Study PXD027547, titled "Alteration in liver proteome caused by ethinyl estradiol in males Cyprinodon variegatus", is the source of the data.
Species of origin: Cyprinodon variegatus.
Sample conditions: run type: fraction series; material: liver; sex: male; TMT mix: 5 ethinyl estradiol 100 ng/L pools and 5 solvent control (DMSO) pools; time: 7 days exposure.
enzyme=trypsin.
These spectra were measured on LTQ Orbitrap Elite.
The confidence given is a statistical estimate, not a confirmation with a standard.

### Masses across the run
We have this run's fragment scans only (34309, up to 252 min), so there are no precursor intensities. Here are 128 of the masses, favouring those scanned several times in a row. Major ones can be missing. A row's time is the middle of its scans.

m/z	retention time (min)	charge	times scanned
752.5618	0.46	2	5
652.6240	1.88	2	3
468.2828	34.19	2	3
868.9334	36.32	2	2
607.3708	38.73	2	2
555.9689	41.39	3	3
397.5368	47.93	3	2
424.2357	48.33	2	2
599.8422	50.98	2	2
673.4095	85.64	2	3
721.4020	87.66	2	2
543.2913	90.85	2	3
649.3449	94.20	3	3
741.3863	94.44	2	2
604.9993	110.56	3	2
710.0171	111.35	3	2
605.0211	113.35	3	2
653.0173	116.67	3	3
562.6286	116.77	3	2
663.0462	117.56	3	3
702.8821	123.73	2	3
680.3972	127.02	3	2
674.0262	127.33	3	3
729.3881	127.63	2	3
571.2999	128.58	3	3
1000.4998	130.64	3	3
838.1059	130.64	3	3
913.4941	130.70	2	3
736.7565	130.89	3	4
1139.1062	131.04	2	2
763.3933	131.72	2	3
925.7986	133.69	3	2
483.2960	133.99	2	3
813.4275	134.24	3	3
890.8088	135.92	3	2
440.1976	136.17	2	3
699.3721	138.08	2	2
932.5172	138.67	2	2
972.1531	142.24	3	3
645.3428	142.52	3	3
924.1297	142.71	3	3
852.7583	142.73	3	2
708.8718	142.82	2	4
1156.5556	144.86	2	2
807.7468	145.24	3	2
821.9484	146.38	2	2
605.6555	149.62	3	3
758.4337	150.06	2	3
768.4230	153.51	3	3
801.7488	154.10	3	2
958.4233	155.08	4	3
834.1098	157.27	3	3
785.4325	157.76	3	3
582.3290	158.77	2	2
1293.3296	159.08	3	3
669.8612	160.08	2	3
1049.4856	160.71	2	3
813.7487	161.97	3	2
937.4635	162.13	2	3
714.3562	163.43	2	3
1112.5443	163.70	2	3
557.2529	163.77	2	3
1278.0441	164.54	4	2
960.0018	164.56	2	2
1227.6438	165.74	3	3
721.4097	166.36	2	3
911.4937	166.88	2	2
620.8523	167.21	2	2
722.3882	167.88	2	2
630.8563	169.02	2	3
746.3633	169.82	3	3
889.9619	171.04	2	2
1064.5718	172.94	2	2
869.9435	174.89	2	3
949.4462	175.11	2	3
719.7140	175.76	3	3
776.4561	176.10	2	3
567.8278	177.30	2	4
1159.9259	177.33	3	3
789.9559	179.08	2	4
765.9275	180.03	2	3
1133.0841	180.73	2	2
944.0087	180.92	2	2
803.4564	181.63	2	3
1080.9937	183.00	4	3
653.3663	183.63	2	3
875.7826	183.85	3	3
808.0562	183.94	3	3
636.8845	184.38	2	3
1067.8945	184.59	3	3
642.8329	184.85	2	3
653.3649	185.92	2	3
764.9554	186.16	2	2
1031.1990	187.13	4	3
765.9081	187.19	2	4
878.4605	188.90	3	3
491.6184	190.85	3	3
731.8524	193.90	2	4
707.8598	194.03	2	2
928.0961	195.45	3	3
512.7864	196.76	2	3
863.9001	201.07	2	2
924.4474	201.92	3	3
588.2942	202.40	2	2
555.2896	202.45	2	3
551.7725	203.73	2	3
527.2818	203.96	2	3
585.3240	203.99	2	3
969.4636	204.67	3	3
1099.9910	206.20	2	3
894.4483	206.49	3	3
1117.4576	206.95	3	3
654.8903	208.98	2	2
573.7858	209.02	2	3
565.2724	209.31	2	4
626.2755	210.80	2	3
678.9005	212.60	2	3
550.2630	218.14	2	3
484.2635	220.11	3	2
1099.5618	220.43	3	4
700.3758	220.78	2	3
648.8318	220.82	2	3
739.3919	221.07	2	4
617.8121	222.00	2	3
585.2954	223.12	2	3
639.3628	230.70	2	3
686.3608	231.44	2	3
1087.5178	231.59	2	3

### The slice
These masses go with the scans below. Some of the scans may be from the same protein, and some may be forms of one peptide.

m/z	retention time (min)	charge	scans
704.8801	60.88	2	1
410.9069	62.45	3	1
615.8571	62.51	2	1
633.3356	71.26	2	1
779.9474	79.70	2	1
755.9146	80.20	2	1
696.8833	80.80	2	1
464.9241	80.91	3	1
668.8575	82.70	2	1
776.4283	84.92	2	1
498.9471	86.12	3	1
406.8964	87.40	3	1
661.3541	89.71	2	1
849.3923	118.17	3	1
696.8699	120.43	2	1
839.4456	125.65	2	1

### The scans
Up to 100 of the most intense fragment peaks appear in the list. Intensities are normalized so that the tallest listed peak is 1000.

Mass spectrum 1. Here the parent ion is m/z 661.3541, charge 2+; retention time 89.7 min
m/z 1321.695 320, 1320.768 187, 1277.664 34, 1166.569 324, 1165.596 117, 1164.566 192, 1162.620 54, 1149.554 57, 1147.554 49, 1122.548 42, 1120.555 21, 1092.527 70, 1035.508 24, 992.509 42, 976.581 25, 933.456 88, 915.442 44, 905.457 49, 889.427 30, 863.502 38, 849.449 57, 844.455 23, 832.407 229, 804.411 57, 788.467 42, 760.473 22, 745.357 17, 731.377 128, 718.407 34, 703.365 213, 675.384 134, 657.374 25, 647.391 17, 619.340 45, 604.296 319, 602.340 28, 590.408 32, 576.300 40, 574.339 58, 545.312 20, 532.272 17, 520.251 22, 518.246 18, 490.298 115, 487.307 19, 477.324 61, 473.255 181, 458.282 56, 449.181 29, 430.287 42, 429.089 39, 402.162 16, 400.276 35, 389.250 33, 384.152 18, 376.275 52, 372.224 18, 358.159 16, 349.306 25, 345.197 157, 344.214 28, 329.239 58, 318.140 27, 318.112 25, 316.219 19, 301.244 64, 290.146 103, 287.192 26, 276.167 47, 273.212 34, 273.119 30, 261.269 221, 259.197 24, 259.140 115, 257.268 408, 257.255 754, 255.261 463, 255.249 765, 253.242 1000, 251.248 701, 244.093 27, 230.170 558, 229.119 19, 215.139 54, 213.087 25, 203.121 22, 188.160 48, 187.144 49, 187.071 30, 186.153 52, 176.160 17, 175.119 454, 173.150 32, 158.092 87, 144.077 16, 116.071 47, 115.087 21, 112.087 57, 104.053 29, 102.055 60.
Ion assignments: 102.055 is E immonium, 104.053 is M immonium, 230.170 is cleaved tag, 259.197 is a1, 287.192 is b1, 316.219 is a2, 344.214 is b2, 473.255 is b3, 576.300 is a4, 604.296 is b4, 703.365 is b5, 718.407 is y7, 804.411 is a6, 832.407 is b6, 849.449 is y8, 905.457 is a7, 915.442 is b7-H2O, 933.456 is b7, 1035.508 is y10, 1321.695 is prec
Top hit: (+229.16)-GGEMVETLTVG
Certainty: 45%
Runners-up: n/a
From: Fatty acid-binding protein, liver-type (A0A3Q2GN34), if the peptide is right

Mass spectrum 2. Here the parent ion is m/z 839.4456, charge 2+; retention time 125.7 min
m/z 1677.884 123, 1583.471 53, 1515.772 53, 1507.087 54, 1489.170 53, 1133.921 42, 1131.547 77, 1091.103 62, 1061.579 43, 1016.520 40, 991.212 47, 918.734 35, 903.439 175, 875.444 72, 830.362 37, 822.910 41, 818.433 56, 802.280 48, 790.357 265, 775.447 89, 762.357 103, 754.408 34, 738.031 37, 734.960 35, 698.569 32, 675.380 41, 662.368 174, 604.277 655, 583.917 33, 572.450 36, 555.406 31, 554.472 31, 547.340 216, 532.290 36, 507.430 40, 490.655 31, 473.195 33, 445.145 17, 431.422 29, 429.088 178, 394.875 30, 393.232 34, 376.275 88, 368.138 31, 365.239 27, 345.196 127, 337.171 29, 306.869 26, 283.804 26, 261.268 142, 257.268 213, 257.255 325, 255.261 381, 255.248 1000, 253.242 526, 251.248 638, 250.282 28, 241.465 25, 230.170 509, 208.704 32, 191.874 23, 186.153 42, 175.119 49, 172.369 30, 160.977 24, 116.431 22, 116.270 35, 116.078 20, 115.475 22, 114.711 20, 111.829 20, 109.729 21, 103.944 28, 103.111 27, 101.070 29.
Ion assignments: 230.170 is cleaved tag, 345.196 is b1, 376.275 is y1, 547.340 is y3, 604.277 is b4, 662.368 is y4, 762.357 is a5, 775.447 is y5, 790.357 is b5, 875.444 is a6, 903.439 is b6, 1016.520 is b7, 1131.547 is b8, 1677.884 is prec
Top hit: (+229.16)-DGSDWILN(+0.98)GNK(+229.16)
Certainty: 99%
Runners-up: n/a
From: Acyl-CoA dehydrogenase long chain (A0A3Q2E541)

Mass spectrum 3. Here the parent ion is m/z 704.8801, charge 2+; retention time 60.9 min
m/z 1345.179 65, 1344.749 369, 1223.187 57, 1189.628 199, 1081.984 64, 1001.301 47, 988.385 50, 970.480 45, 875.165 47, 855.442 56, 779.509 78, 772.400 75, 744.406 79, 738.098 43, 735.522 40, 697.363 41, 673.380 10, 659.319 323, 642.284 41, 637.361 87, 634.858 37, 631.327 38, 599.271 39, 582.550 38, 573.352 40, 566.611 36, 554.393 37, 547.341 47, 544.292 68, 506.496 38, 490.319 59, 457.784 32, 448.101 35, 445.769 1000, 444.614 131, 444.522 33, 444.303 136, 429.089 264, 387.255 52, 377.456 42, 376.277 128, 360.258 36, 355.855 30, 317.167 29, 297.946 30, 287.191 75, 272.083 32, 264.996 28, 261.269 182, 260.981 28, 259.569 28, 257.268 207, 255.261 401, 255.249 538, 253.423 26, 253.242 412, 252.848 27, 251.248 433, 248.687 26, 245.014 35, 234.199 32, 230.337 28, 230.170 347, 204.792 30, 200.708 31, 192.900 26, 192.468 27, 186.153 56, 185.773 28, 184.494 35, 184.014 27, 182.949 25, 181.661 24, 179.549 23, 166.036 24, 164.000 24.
Ion assignments: 230.170 is cleaved tag, 287.191 is b1, 376.277 is y1, 387.255 is a2, 490.319 is y2, 544.292 is b3, 573.352 is y3-CH4SO, 631.327 is a4, 659.319 is b4, 744.406 is a5, 772.400 is b5, 855.442 is b6-CH4SO
Top hit: (+229.16)-GQEDLM(+15.99)NK(+229.16)
Certainty: 90%
Runners-up: n/a
From: Surfeit locus protein 4 (A0A3Q2EBB8)

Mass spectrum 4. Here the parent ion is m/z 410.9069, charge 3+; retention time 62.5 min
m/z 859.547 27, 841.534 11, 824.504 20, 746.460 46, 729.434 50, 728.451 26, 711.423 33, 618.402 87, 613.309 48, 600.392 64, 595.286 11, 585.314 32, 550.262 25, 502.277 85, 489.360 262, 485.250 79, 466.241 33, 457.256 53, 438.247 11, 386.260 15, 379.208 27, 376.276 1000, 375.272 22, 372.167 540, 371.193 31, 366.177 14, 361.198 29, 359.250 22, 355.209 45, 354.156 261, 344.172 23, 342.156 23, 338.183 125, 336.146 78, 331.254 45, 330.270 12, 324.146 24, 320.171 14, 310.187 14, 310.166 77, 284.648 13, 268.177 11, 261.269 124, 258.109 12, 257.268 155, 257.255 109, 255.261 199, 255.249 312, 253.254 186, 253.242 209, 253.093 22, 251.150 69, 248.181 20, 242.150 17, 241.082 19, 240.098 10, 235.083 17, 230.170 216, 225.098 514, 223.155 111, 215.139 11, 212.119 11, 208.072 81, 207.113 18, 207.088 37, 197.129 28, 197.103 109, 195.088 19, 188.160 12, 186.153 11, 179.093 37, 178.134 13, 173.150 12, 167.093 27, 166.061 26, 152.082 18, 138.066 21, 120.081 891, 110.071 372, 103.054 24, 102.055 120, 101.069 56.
Ion assignments: 101.069 is Q immonium, 102.055 is E immonium, 110.071 is H immonium, 120.081 is F immonium, 197.103 is int(SH-CO), 207.088 is int(SH-H2O), 207.113 is a2, 223.155 is int(HI-CO), 225.098 is int(SH), 230.170 is cleaved tag, 240.098 is int(QE-H2O), 242.150 is int(IQ), 251.150 is int(HI), 258.109 is int(QE), 320.171 is int(SHI-H2O), 338.183 is int(SHI), 344.172 is a3, 354.156 is b3-H2O, 359.250 is y1-NH3, 371.193 is int(IQE), 372.167 is b3, 376.276 is y1, 379.208 is int(HIQ), 457.256 is a4, 466.241 is int(SHIQ), 485.250 is b4, 489.360 is y2, 585.314 is a5, 600.392 is y3-H2O, 613.309 is b5, 618.402 is y3, 728.451 is y4-H2O, 729.434 is y4-NH3, 746.460 is y4, 841.534 is y5-H2O, 859.547 is y5
Top hit: FSHIQELK(+229.16)
Certainty: 99%
Runners-up: n/a
From: Fatty acid-binding protein, liver-type (A0A3Q2GN34)

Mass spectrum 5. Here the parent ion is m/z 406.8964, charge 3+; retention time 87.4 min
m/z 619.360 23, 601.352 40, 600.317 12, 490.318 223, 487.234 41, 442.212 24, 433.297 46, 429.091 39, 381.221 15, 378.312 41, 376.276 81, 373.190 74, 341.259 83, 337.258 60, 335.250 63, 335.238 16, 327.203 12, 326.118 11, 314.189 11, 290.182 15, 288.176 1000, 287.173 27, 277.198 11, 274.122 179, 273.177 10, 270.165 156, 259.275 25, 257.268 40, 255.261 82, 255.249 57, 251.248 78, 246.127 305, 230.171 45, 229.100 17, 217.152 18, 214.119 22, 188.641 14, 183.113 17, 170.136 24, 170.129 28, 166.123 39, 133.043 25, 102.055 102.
Ion assignments: 102.055 is E immonium, 133.043 is a1, 188.641 is y1^2+, 217.152 is y2^2+, 230.171 is cleaved tag, 246.127 is a2, 274.122 is b2, 327.203 is int(IVN), 373.190 is b3, 376.276 is y1, 433.297 is y2, 487.234 is b4, 490.318 is y3, 600.317 is b5, 601.352 is y4-H2O, 619.360 is y4
Top hit: C(+57.02)IVNLEGGK(+229.16)
Certainty: 99%
Runners-up: n/a
From: Fatty acid-binding protein, liver-type (A0A3Q2GN34)

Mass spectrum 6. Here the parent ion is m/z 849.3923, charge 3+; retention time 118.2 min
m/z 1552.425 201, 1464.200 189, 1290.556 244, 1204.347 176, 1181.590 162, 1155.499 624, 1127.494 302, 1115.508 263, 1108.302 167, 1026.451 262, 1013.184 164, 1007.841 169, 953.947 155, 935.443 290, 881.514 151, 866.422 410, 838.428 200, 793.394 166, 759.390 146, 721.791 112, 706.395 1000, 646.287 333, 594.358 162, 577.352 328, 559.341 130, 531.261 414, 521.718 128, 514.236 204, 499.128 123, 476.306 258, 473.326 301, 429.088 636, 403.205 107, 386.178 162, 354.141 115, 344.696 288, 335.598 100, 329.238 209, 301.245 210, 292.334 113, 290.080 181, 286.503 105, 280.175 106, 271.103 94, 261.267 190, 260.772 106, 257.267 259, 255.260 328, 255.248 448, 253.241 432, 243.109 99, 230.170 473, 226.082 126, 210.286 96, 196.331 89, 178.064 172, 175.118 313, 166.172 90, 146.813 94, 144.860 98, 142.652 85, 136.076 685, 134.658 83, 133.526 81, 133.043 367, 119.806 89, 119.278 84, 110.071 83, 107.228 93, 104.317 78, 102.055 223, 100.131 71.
Ion assignments: 102.055 is E immonium, 133.043 is C(cam) immonium, 136.076 is Y immonium, 175.118 is y1, 230.170 is cleaved tag, 301.245 is a1, 329.238 is b1, 386.178 is y3-NH3, 403.205 is y3, 476.306 is b2, 514.236 is y4-NH3, 531.261 is y4, 559.341 is b3-H2O, 577.352 is b3, 646.287 is y5, 706.395 is b4, 838.428 is a5, 866.422 is b5, 1026.451 is b6, 1115.508 is y9, 1155.499 is b7
Top hit: (+229.16)-VFTEC(+57.02)C(+57.02)EYIQQNVDQNNR
Certainty: 99%
Runners-up: n/a
From: Anaphylatoxin-like domain-containing protein (A0A3Q2DTA9)

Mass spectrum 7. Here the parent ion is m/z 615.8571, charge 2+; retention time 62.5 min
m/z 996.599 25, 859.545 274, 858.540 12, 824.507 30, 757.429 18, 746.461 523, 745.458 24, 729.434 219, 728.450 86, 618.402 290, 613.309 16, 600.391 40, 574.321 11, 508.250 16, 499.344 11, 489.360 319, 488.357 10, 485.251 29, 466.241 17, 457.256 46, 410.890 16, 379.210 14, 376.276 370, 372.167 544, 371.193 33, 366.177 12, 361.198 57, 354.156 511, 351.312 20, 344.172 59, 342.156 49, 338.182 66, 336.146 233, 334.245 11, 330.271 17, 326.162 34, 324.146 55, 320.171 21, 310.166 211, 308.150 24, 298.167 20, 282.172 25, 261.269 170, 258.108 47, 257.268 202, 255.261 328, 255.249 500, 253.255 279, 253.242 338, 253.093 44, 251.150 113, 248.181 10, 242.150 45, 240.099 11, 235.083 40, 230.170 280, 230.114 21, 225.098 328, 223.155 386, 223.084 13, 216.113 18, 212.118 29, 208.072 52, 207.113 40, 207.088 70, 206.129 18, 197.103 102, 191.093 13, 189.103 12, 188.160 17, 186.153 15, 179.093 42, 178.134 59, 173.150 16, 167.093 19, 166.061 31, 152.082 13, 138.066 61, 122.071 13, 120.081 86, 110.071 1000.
Same neutral mass as scan 4, at another charge and at about the same time. Shared peaks include scan 4's b3, b4, b5, y1, y2, y3, y4 and y5.
Ion assignments: 110.071 is H immonium, 120.081 is F immonium, 197.103 is int(SH-CO), 207.088 is int(SH-H2O), 207.113 is a2, 223.155 is int(HI-CO), 225.098 is int(SH), 230.114 is int(QE-CO), 230.170 is cleaved tag, 240.099 is int(QE-H2O), 242.150 is int(IQ), 251.150 is int(HI), 258.108 is int(QE), 320.171 is int(SHI-H2O), 338.182 is int(SHI), 344.172 is a3, 354.156 is b3-H2O, 371.193 is int(IQE), 372.167 is b3, 376.276 is y1, 379.210 is int(HIQ), 457.256 is a4, 466.241 is int(SHIQ), 485.251 is b4, 489.360 is y2, 508.250 is int(HIQE), 600.391 is y3-H2O, 613.309 is b5, 618.402 is y3, 728.450 is y4-H2O, 729.434 is y4-NH3, 746.461 is y4, 859.545 is y5, 996.599 is y6
Top hit: FSHIQELK(+229.16)
Certainty: 99%
Runners-up: n/a
From: Fatty acid-binding protein, liver-type (A0A3Q2GN34)

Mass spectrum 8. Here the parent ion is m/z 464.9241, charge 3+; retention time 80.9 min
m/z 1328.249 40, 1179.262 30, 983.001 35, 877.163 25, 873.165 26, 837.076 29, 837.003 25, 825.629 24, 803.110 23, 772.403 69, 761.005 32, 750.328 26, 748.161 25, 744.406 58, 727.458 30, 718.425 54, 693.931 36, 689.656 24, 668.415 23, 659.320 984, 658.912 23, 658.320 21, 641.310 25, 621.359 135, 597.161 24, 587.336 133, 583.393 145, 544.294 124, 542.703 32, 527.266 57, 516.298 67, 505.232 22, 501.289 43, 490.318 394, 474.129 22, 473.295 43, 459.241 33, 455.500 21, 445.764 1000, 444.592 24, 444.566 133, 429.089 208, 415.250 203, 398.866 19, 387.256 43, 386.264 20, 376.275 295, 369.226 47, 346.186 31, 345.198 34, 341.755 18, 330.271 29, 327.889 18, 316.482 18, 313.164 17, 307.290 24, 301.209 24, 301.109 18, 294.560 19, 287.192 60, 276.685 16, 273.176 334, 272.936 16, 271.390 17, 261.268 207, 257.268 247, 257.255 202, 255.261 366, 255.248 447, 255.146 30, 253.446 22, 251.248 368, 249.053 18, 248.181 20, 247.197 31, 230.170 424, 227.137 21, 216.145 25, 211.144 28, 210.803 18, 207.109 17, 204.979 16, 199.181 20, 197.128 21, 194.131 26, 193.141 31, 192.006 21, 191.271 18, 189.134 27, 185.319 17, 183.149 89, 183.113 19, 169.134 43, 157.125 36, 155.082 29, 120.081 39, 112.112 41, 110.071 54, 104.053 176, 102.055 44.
Against scan 3, the neutral mass is about 16.00 Da lighter. Shared peaks include scan 3's b1, b3, b4, b5, y1 and y2.
Ion assignments: 102.055 is E immonium, 104.053 is M immonium, 230.170 is cleaved tag, 287.192 is b1, 376.275 is y1, 387.256 is a2, 415.250 is b2, 473.295 is y2-NH3, 490.318 is y2, 516.298 is a3, 527.266 is b3-NH3, 544.294 is b3, 621.359 is y3, 641.310 is b4-H2O, 659.320 is b4, 744.406 is a5, 772.403 is b5
Top hit: (+229.16)-GQEDLMNK(+229.16)
Certainty: 99%
Runners-up: n/a
From: Surfeit locus protein 4 (A0A3Q2EBB8)

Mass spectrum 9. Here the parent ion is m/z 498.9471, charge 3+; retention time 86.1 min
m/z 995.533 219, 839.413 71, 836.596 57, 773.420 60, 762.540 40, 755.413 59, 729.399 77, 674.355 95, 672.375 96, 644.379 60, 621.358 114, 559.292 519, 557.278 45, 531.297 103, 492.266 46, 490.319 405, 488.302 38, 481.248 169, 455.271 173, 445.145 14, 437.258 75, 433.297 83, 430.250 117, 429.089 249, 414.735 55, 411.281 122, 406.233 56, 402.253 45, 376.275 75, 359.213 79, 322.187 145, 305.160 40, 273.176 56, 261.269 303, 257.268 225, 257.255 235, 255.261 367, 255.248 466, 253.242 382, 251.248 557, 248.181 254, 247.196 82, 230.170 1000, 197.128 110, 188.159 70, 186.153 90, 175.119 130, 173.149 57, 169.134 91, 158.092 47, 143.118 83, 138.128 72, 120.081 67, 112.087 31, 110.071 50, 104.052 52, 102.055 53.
Ion assignments: 102.055 is E immonium, 104.052 is M immonium, 230.170 is cleaved tag, 359.213 is b1, 376.275 is y1, 402.253 is a2, 430.250 is b2, 433.297 is y2, 490.319 is y3, 531.297 is a3, 559.292 is b3, 621.358 is y4, 644.379 is a4, 672.375 is b4, 755.413 is b5-H2O, 773.420 is b5
Top hit: (+229.16)-EAEITTMGGK(+229.16)
Certainty: 99%
Runners-up: n/a
From: Fatty acid-binding protein, liver-type (A0A3Q2GN34)

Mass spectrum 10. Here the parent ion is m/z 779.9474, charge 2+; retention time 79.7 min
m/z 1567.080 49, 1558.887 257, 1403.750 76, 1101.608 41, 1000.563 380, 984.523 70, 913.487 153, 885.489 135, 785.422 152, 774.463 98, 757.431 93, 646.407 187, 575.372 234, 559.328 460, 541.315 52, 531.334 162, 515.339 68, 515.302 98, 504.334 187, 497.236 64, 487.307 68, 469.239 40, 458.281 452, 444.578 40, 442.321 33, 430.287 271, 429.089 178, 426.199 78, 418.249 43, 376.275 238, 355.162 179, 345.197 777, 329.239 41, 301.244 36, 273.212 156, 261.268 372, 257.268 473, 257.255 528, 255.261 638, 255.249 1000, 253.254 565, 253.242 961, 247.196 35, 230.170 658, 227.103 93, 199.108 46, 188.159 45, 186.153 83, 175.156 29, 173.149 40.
Ion assignments: 230.170 is cleaved tag, 345.197 is b1, 355.162 is int(PEQ), 376.275 is y1, 426.199 is int(PEQA), 430.287 is a2, 458.281 is b2, 487.307 is y2-NH3, 497.236 is int(PEQAA), 504.334 is y2, 531.334 is a3, 541.315 is b3-H2O, 559.328 is b3, 575.372 is y3, 646.407 is y4, 757.431 is a5, 774.463 is y5, 785.422 is b5, 885.489 is a6, 913.487 is b6, 984.523 is b7, 1000.563 is y7, 1101.608 is y8, 1558.887 is prec
Top hit: (+229.16)-DLTPEQAAQK(+229.16)
Certainty: 99%
Runners-up: n/a
From: Galactose-1-phosphate uridylyltransferase (A0A3Q2C9X1)

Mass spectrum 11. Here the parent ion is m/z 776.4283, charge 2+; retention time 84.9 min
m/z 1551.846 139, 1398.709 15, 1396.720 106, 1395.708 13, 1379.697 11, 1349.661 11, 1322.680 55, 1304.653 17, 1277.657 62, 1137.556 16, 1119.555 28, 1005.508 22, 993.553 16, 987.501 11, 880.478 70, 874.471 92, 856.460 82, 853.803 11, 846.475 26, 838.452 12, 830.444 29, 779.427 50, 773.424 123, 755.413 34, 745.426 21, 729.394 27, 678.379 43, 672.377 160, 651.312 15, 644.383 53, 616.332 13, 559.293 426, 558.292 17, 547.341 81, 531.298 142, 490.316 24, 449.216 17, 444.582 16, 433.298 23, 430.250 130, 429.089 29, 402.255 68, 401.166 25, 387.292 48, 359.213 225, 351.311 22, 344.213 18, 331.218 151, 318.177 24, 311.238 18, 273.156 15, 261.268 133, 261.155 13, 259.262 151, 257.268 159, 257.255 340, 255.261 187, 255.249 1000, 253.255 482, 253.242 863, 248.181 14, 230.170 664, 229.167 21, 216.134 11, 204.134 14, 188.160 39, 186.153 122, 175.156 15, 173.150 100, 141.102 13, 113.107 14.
Ion assignments: none
Top hit: none found

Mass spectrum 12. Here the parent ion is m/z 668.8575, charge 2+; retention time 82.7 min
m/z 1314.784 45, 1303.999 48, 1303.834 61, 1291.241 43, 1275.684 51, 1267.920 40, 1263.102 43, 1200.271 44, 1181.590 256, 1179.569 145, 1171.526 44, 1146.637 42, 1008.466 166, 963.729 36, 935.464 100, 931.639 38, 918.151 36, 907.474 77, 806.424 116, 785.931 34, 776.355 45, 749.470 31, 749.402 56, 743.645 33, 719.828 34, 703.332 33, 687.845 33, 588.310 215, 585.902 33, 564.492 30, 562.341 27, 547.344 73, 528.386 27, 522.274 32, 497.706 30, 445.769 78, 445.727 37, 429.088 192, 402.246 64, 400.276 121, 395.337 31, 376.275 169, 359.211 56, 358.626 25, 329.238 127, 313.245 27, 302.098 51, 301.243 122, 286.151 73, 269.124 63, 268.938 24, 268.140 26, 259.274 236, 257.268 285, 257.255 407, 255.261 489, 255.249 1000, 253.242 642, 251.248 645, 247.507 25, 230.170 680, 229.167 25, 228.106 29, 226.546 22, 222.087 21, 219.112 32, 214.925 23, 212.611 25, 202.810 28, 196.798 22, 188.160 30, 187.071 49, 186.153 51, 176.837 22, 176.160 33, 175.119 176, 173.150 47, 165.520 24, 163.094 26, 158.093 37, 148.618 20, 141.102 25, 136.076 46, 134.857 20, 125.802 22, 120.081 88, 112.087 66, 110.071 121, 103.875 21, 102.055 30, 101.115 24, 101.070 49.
Ion assignments: 101.070 is Q immonium, 102.055 is E immonium, 112.087 is R-NH3 immonium, 120.081 is F immonium, 158.093 is y1-NH3, 175.119 is y1, 230.170 is cleaved tag, 286.151 is y2-NH3, 301.243 is a1, 329.238 is b1, 400.276 is b2, 402.246 is y3, 547.344 is b3, 588.310 is y5, 703.332 is y6, 749.402 is b5, 806.424 is b6, 907.474 is a7, 935.464 is b7, 1008.466 is y9
Top hit: (+229.16)-VAFSDGEVQR
Certainty: 99%
Runners-up: n/a
From: Cytoplasmic 60S subunit biogenesis factor ZNF622 (A0A3Q2CSL2)

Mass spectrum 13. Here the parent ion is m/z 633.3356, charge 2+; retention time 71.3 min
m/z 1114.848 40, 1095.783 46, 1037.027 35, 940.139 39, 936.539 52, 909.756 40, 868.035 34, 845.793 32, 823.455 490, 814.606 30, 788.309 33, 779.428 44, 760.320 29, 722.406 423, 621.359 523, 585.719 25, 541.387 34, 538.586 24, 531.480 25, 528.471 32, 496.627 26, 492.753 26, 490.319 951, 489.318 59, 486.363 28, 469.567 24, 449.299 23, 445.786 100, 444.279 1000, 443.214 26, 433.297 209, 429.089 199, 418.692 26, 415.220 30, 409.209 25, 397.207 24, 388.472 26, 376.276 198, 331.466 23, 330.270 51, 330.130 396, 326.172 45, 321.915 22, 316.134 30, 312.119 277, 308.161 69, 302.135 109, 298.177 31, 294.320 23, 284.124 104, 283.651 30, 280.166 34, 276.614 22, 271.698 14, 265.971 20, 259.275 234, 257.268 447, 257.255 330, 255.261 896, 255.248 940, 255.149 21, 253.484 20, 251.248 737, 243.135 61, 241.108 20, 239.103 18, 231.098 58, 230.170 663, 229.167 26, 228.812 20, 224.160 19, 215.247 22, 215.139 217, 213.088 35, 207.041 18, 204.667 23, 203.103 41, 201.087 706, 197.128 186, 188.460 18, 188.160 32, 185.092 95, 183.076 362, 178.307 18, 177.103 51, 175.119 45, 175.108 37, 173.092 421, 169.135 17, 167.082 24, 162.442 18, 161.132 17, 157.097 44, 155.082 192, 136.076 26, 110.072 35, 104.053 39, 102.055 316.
Relative to scan 9, the neutral mass is about 229.16 Da lighter. Recurring here: scan 9's y1, y2, y3 and y4. Moved by the same mass: scan 9's b2 to 201.087, b3 to 330.130, b4 to 443.214.
Ion assignments: 102.055 is a1, 104.053 is M immonium, 173.092 is a2, 183.076 is b2-H2O, 201.087 is b2, 230.170 is cleaved tag, 302.135 is a3, 312.119 is b3-H2O, 330.130 is b3, 376.276 is y1, 415.220 is a4, 433.297 is y2, 443.214 is b4, 490.319 is y3, 621.359 is y4, 722.406 is y5, 823.455 is y6, 936.539 is y7
Top hit: EAEITTMGGK(+229.16)
Certainty: 99%
Runners-up: n/a
From: Fatty acid-binding protein, liver-type (A0A3Q2GN34)

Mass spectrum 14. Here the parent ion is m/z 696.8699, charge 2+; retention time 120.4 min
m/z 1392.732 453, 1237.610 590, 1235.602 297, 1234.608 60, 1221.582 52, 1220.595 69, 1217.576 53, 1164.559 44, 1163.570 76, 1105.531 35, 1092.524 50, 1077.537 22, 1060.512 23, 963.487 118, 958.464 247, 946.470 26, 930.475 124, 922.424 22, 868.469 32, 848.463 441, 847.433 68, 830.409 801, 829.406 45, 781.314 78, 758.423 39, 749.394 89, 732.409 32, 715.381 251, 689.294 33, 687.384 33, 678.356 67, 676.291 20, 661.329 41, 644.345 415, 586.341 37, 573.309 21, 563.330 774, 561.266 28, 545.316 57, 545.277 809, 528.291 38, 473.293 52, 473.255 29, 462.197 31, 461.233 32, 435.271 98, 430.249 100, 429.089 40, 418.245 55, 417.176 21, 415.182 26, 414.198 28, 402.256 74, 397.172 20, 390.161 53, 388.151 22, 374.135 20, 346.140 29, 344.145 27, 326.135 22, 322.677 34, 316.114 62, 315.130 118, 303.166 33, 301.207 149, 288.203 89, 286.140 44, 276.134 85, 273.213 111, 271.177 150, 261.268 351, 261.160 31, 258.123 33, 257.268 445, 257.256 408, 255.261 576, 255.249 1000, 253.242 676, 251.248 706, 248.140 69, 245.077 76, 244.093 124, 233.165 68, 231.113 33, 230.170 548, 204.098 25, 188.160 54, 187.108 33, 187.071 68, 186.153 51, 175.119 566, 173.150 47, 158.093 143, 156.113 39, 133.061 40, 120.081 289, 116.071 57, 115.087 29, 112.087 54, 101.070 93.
Ion assignments: 101.070 is Q immonium, 112.087 is R-NH3 immonium, 120.081 is F immonium, 158.093 is y1-NH3, 175.119 is y1, 230.170 is cleaved tag, 271.177 is y2-NH3, 273.213 is a1, 286.140 is int(DVA), 288.203 is y2, 301.207 is b1, 315.130 is int(ADQ), 326.135 is int(EDV-H2O), 344.145 is int(EDV), 402.256 is a2, 414.198 is int(VADQ), 415.182 is int(EDVA), 418.245 is y3-NH3, 430.249 is b2, 435.271 is y3, 462.197 is int(ADQF), 545.277 is b3, 545.316 is y4-H2O, 563.330 is y4, 644.345 is b4, 661.329 is y5-NH3, 678.356 is y5, 687.384 is a5, 715.381 is b5, 749.394 is y6, 830.409 is b6, 848.463 is y7, 930.475 is a7, 946.470 is y8-NH3, 958.464 is b7, 963.487 is y8, 1077.537 is a8, 1092.524 is y9, 1105.531 is b8, 1392.732 is prec
Top hit: (+229.16)-AEDVADQFLR
Certainty: 99%
Runners-up: n/a
From: Surfeit locus protein 4 (A0A3Q2EBB8)

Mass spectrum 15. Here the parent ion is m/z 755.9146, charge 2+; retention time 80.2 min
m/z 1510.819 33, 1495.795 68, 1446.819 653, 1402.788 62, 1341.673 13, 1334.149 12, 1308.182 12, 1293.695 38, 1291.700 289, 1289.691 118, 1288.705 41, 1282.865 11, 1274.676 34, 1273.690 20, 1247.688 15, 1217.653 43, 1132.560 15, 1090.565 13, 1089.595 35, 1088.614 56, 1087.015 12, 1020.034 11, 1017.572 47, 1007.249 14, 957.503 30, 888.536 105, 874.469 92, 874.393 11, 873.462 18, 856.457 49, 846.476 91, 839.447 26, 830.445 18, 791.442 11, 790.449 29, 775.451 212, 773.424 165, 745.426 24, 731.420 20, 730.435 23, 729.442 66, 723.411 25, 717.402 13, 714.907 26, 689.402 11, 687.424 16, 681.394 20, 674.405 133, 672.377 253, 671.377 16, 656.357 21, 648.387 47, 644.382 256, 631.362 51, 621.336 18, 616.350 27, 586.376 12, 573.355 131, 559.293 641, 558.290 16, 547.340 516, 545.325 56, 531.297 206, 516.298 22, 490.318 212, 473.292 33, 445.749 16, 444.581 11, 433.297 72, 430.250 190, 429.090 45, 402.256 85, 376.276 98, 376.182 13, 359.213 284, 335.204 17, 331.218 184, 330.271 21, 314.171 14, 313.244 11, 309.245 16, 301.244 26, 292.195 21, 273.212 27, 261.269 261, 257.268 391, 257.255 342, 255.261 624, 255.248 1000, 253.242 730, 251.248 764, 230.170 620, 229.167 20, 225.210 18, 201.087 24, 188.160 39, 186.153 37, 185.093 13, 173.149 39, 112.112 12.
Relative to scan 9, this peptide measures about 16.00 Da heavier. Recurring here: that scan's b1, b2, b3, b4, b5, y1, y2 and y3.
Ion assignments: 230.170 is cleaved tag, 314.171 is int(AEI), 331.218 is a1, 359.213 is b1, 376.276 is y1, 402.256 is a2, 430.250 is b2, 433.297 is y2, 473.292 is y3-NH3, 490.318 is y3, 531.297 is a3, 559.293 is b3, 573.355 is y4-CH4SO, 644.382 is a4, 672.377 is b4, 674.405 is y5-CH4SO, 745.426 is a5, 773.424 is b5, 775.451 is y6-CH4SO, 839.447 is y6, 846.476 is a6, 856.457 is b6-H2O, 874.469 is b6, 888.536 is y7-CH4SO, 957.503 is b7-CH4SO, 1017.572 is y8-CH4SO, 1088.614 is y9-CH4SO, 1510.819 is prec
Top hit: (+229.16)-EAEITTM(+15.99)GGK(+229.16)
Certainty: 99%
Runners-up: n/a
From: Fatty acid-binding protein, liver-type (A0A3Q2GN34)

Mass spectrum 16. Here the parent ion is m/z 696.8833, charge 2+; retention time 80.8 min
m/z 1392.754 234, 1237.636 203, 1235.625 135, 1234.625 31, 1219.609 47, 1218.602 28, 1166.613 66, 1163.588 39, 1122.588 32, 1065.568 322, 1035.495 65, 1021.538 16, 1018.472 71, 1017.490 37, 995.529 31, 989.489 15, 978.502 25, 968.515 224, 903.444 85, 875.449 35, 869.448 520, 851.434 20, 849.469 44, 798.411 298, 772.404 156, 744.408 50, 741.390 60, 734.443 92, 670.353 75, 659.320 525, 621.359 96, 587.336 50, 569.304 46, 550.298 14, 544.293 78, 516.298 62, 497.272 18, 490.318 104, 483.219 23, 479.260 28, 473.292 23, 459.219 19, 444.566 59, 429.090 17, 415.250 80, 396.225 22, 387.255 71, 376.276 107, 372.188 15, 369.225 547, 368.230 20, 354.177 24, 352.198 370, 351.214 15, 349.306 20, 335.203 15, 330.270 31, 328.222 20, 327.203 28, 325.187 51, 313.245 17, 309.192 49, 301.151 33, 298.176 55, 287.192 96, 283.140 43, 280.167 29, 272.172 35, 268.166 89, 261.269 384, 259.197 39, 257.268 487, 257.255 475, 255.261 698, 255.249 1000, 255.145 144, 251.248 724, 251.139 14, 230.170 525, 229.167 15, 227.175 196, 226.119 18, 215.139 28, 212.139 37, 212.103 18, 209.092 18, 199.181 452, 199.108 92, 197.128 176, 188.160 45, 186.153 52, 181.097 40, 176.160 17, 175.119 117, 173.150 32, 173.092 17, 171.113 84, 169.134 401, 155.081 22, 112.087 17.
The same neutral mass as scan 8, in a different charge state and at about the same time. Shared peaks include scan 8's b1, b2, b3, b4, b5, y1, y2 and y3.
Ion assignments: 230.170 is cleaved tag, 259.197 is a1, 287.192 is b1, 376.276 is y1, 387.255 is a2, 415.250 is b2, 473.292 is y2-NH3, 490.318 is y2, 516.298 is a3, 544.293 is b3, 621.359 is y3, 659.320 is b4, 734.443 is y4, 744.408 is a5, 772.404 is b5, 849.469 is y5, 875.449 is a6, 903.444 is b6, 989.489 is a7, 1017.490 is b7, 1392.754 is prec
Top hit: (+229.16)-GQEDLMNK(+229.16)
Certainty: 90%
Runners-up: n/a
From: Surfeit locus protein 4 (A0A3Q2EBB8)

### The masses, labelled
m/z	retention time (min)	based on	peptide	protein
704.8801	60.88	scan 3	(+229.16)-GQEDLM(+15.99)NK(+229.16)	Surfeit locus protein 4 (A0A3Q2EBB8)
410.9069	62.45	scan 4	FSHIQELK(+229.16)	Fatty acid-binding protein, liver-type (A0A3Q2GN34)
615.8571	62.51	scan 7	FSHIQELK(+229.16)	Fatty acid-binding protein, liver-type (A0A3Q2GN34)
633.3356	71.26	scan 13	EAEITTMGGK(+229.16)	Fatty acid-binding protein, liver-type (A0A3Q2GN34)
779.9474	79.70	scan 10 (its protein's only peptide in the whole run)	(+229.16)-DLTPEQAAQK(+229.16)	Galactose-1-phosphate uridylyltransferase (A0A3Q2C9X1) (rests on one peptide)
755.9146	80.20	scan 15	(+229.16)-EAEITTM(+15.99)GGK(+229.16)	Fatty acid-binding protein, liver-type (A0A3Q2GN34)
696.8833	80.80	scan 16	(+229.16)-GQEDLMNK(+229.16)	Surfeit locus protein 4 (A0A3Q2EBB8)
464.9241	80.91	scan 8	(+229.16)-GQEDLMNK(+229.16)	Surfeit locus protein 4 (A0A3Q2EBB8)
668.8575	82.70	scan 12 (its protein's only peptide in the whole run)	(+229.16)-VAFSDGEVQR	Cytoplasmic 60S subunit biogenesis factor ZNF622 (A0A3Q2CSL2) (rests on one peptide)
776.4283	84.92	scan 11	unknown	-
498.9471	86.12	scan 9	(+229.16)-EAEITTMGGK(+229.16)	Fatty acid-binding protein, liver-type (A0A3Q2GN34)
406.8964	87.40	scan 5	C(+57.02)IVNLEGGK(+229.16)	Fatty acid-binding protein, liver-type (A0A3Q2GN34)
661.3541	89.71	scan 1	(+229.16)-GGEMVETLTVG (only a guess)	Fatty acid-binding protein, liver-type (A0A3Q2GN34), if the peptide is right
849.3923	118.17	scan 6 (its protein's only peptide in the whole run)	(+229.16)-VFTEC(+57.02)C(+57.02)EYIQQNVDQNNR	Anaphylatoxin-like domain-containing protein (A0A3Q2DTA9) (rests on one peptide)
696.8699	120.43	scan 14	(+229.16)-AEDVADQFLR	Surfeit locus protein 4 (A0A3Q2EBB8)
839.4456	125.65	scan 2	(+229.16)-DGSDWILN(+0.98)GNK(+229.16)	Acyl-CoA dehydrogenase long chain (A0A3Q2E541)

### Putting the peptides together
- Scans 3, 8, 14 and 16: 2 peptides of Surfeit locus protein 4 (A0A3Q2EBB8). These scans cover residues 2-19 of its 269 residues.
- Scans 4, 5, 7, 9, 13 and 15: 3 peptides of Fatty acid-binding protein, liver-type (A0A3Q2GN34). These scans cover residues 68-77, 81-89 and 97-104 of its 126 residues. Scan 1 may belong here too.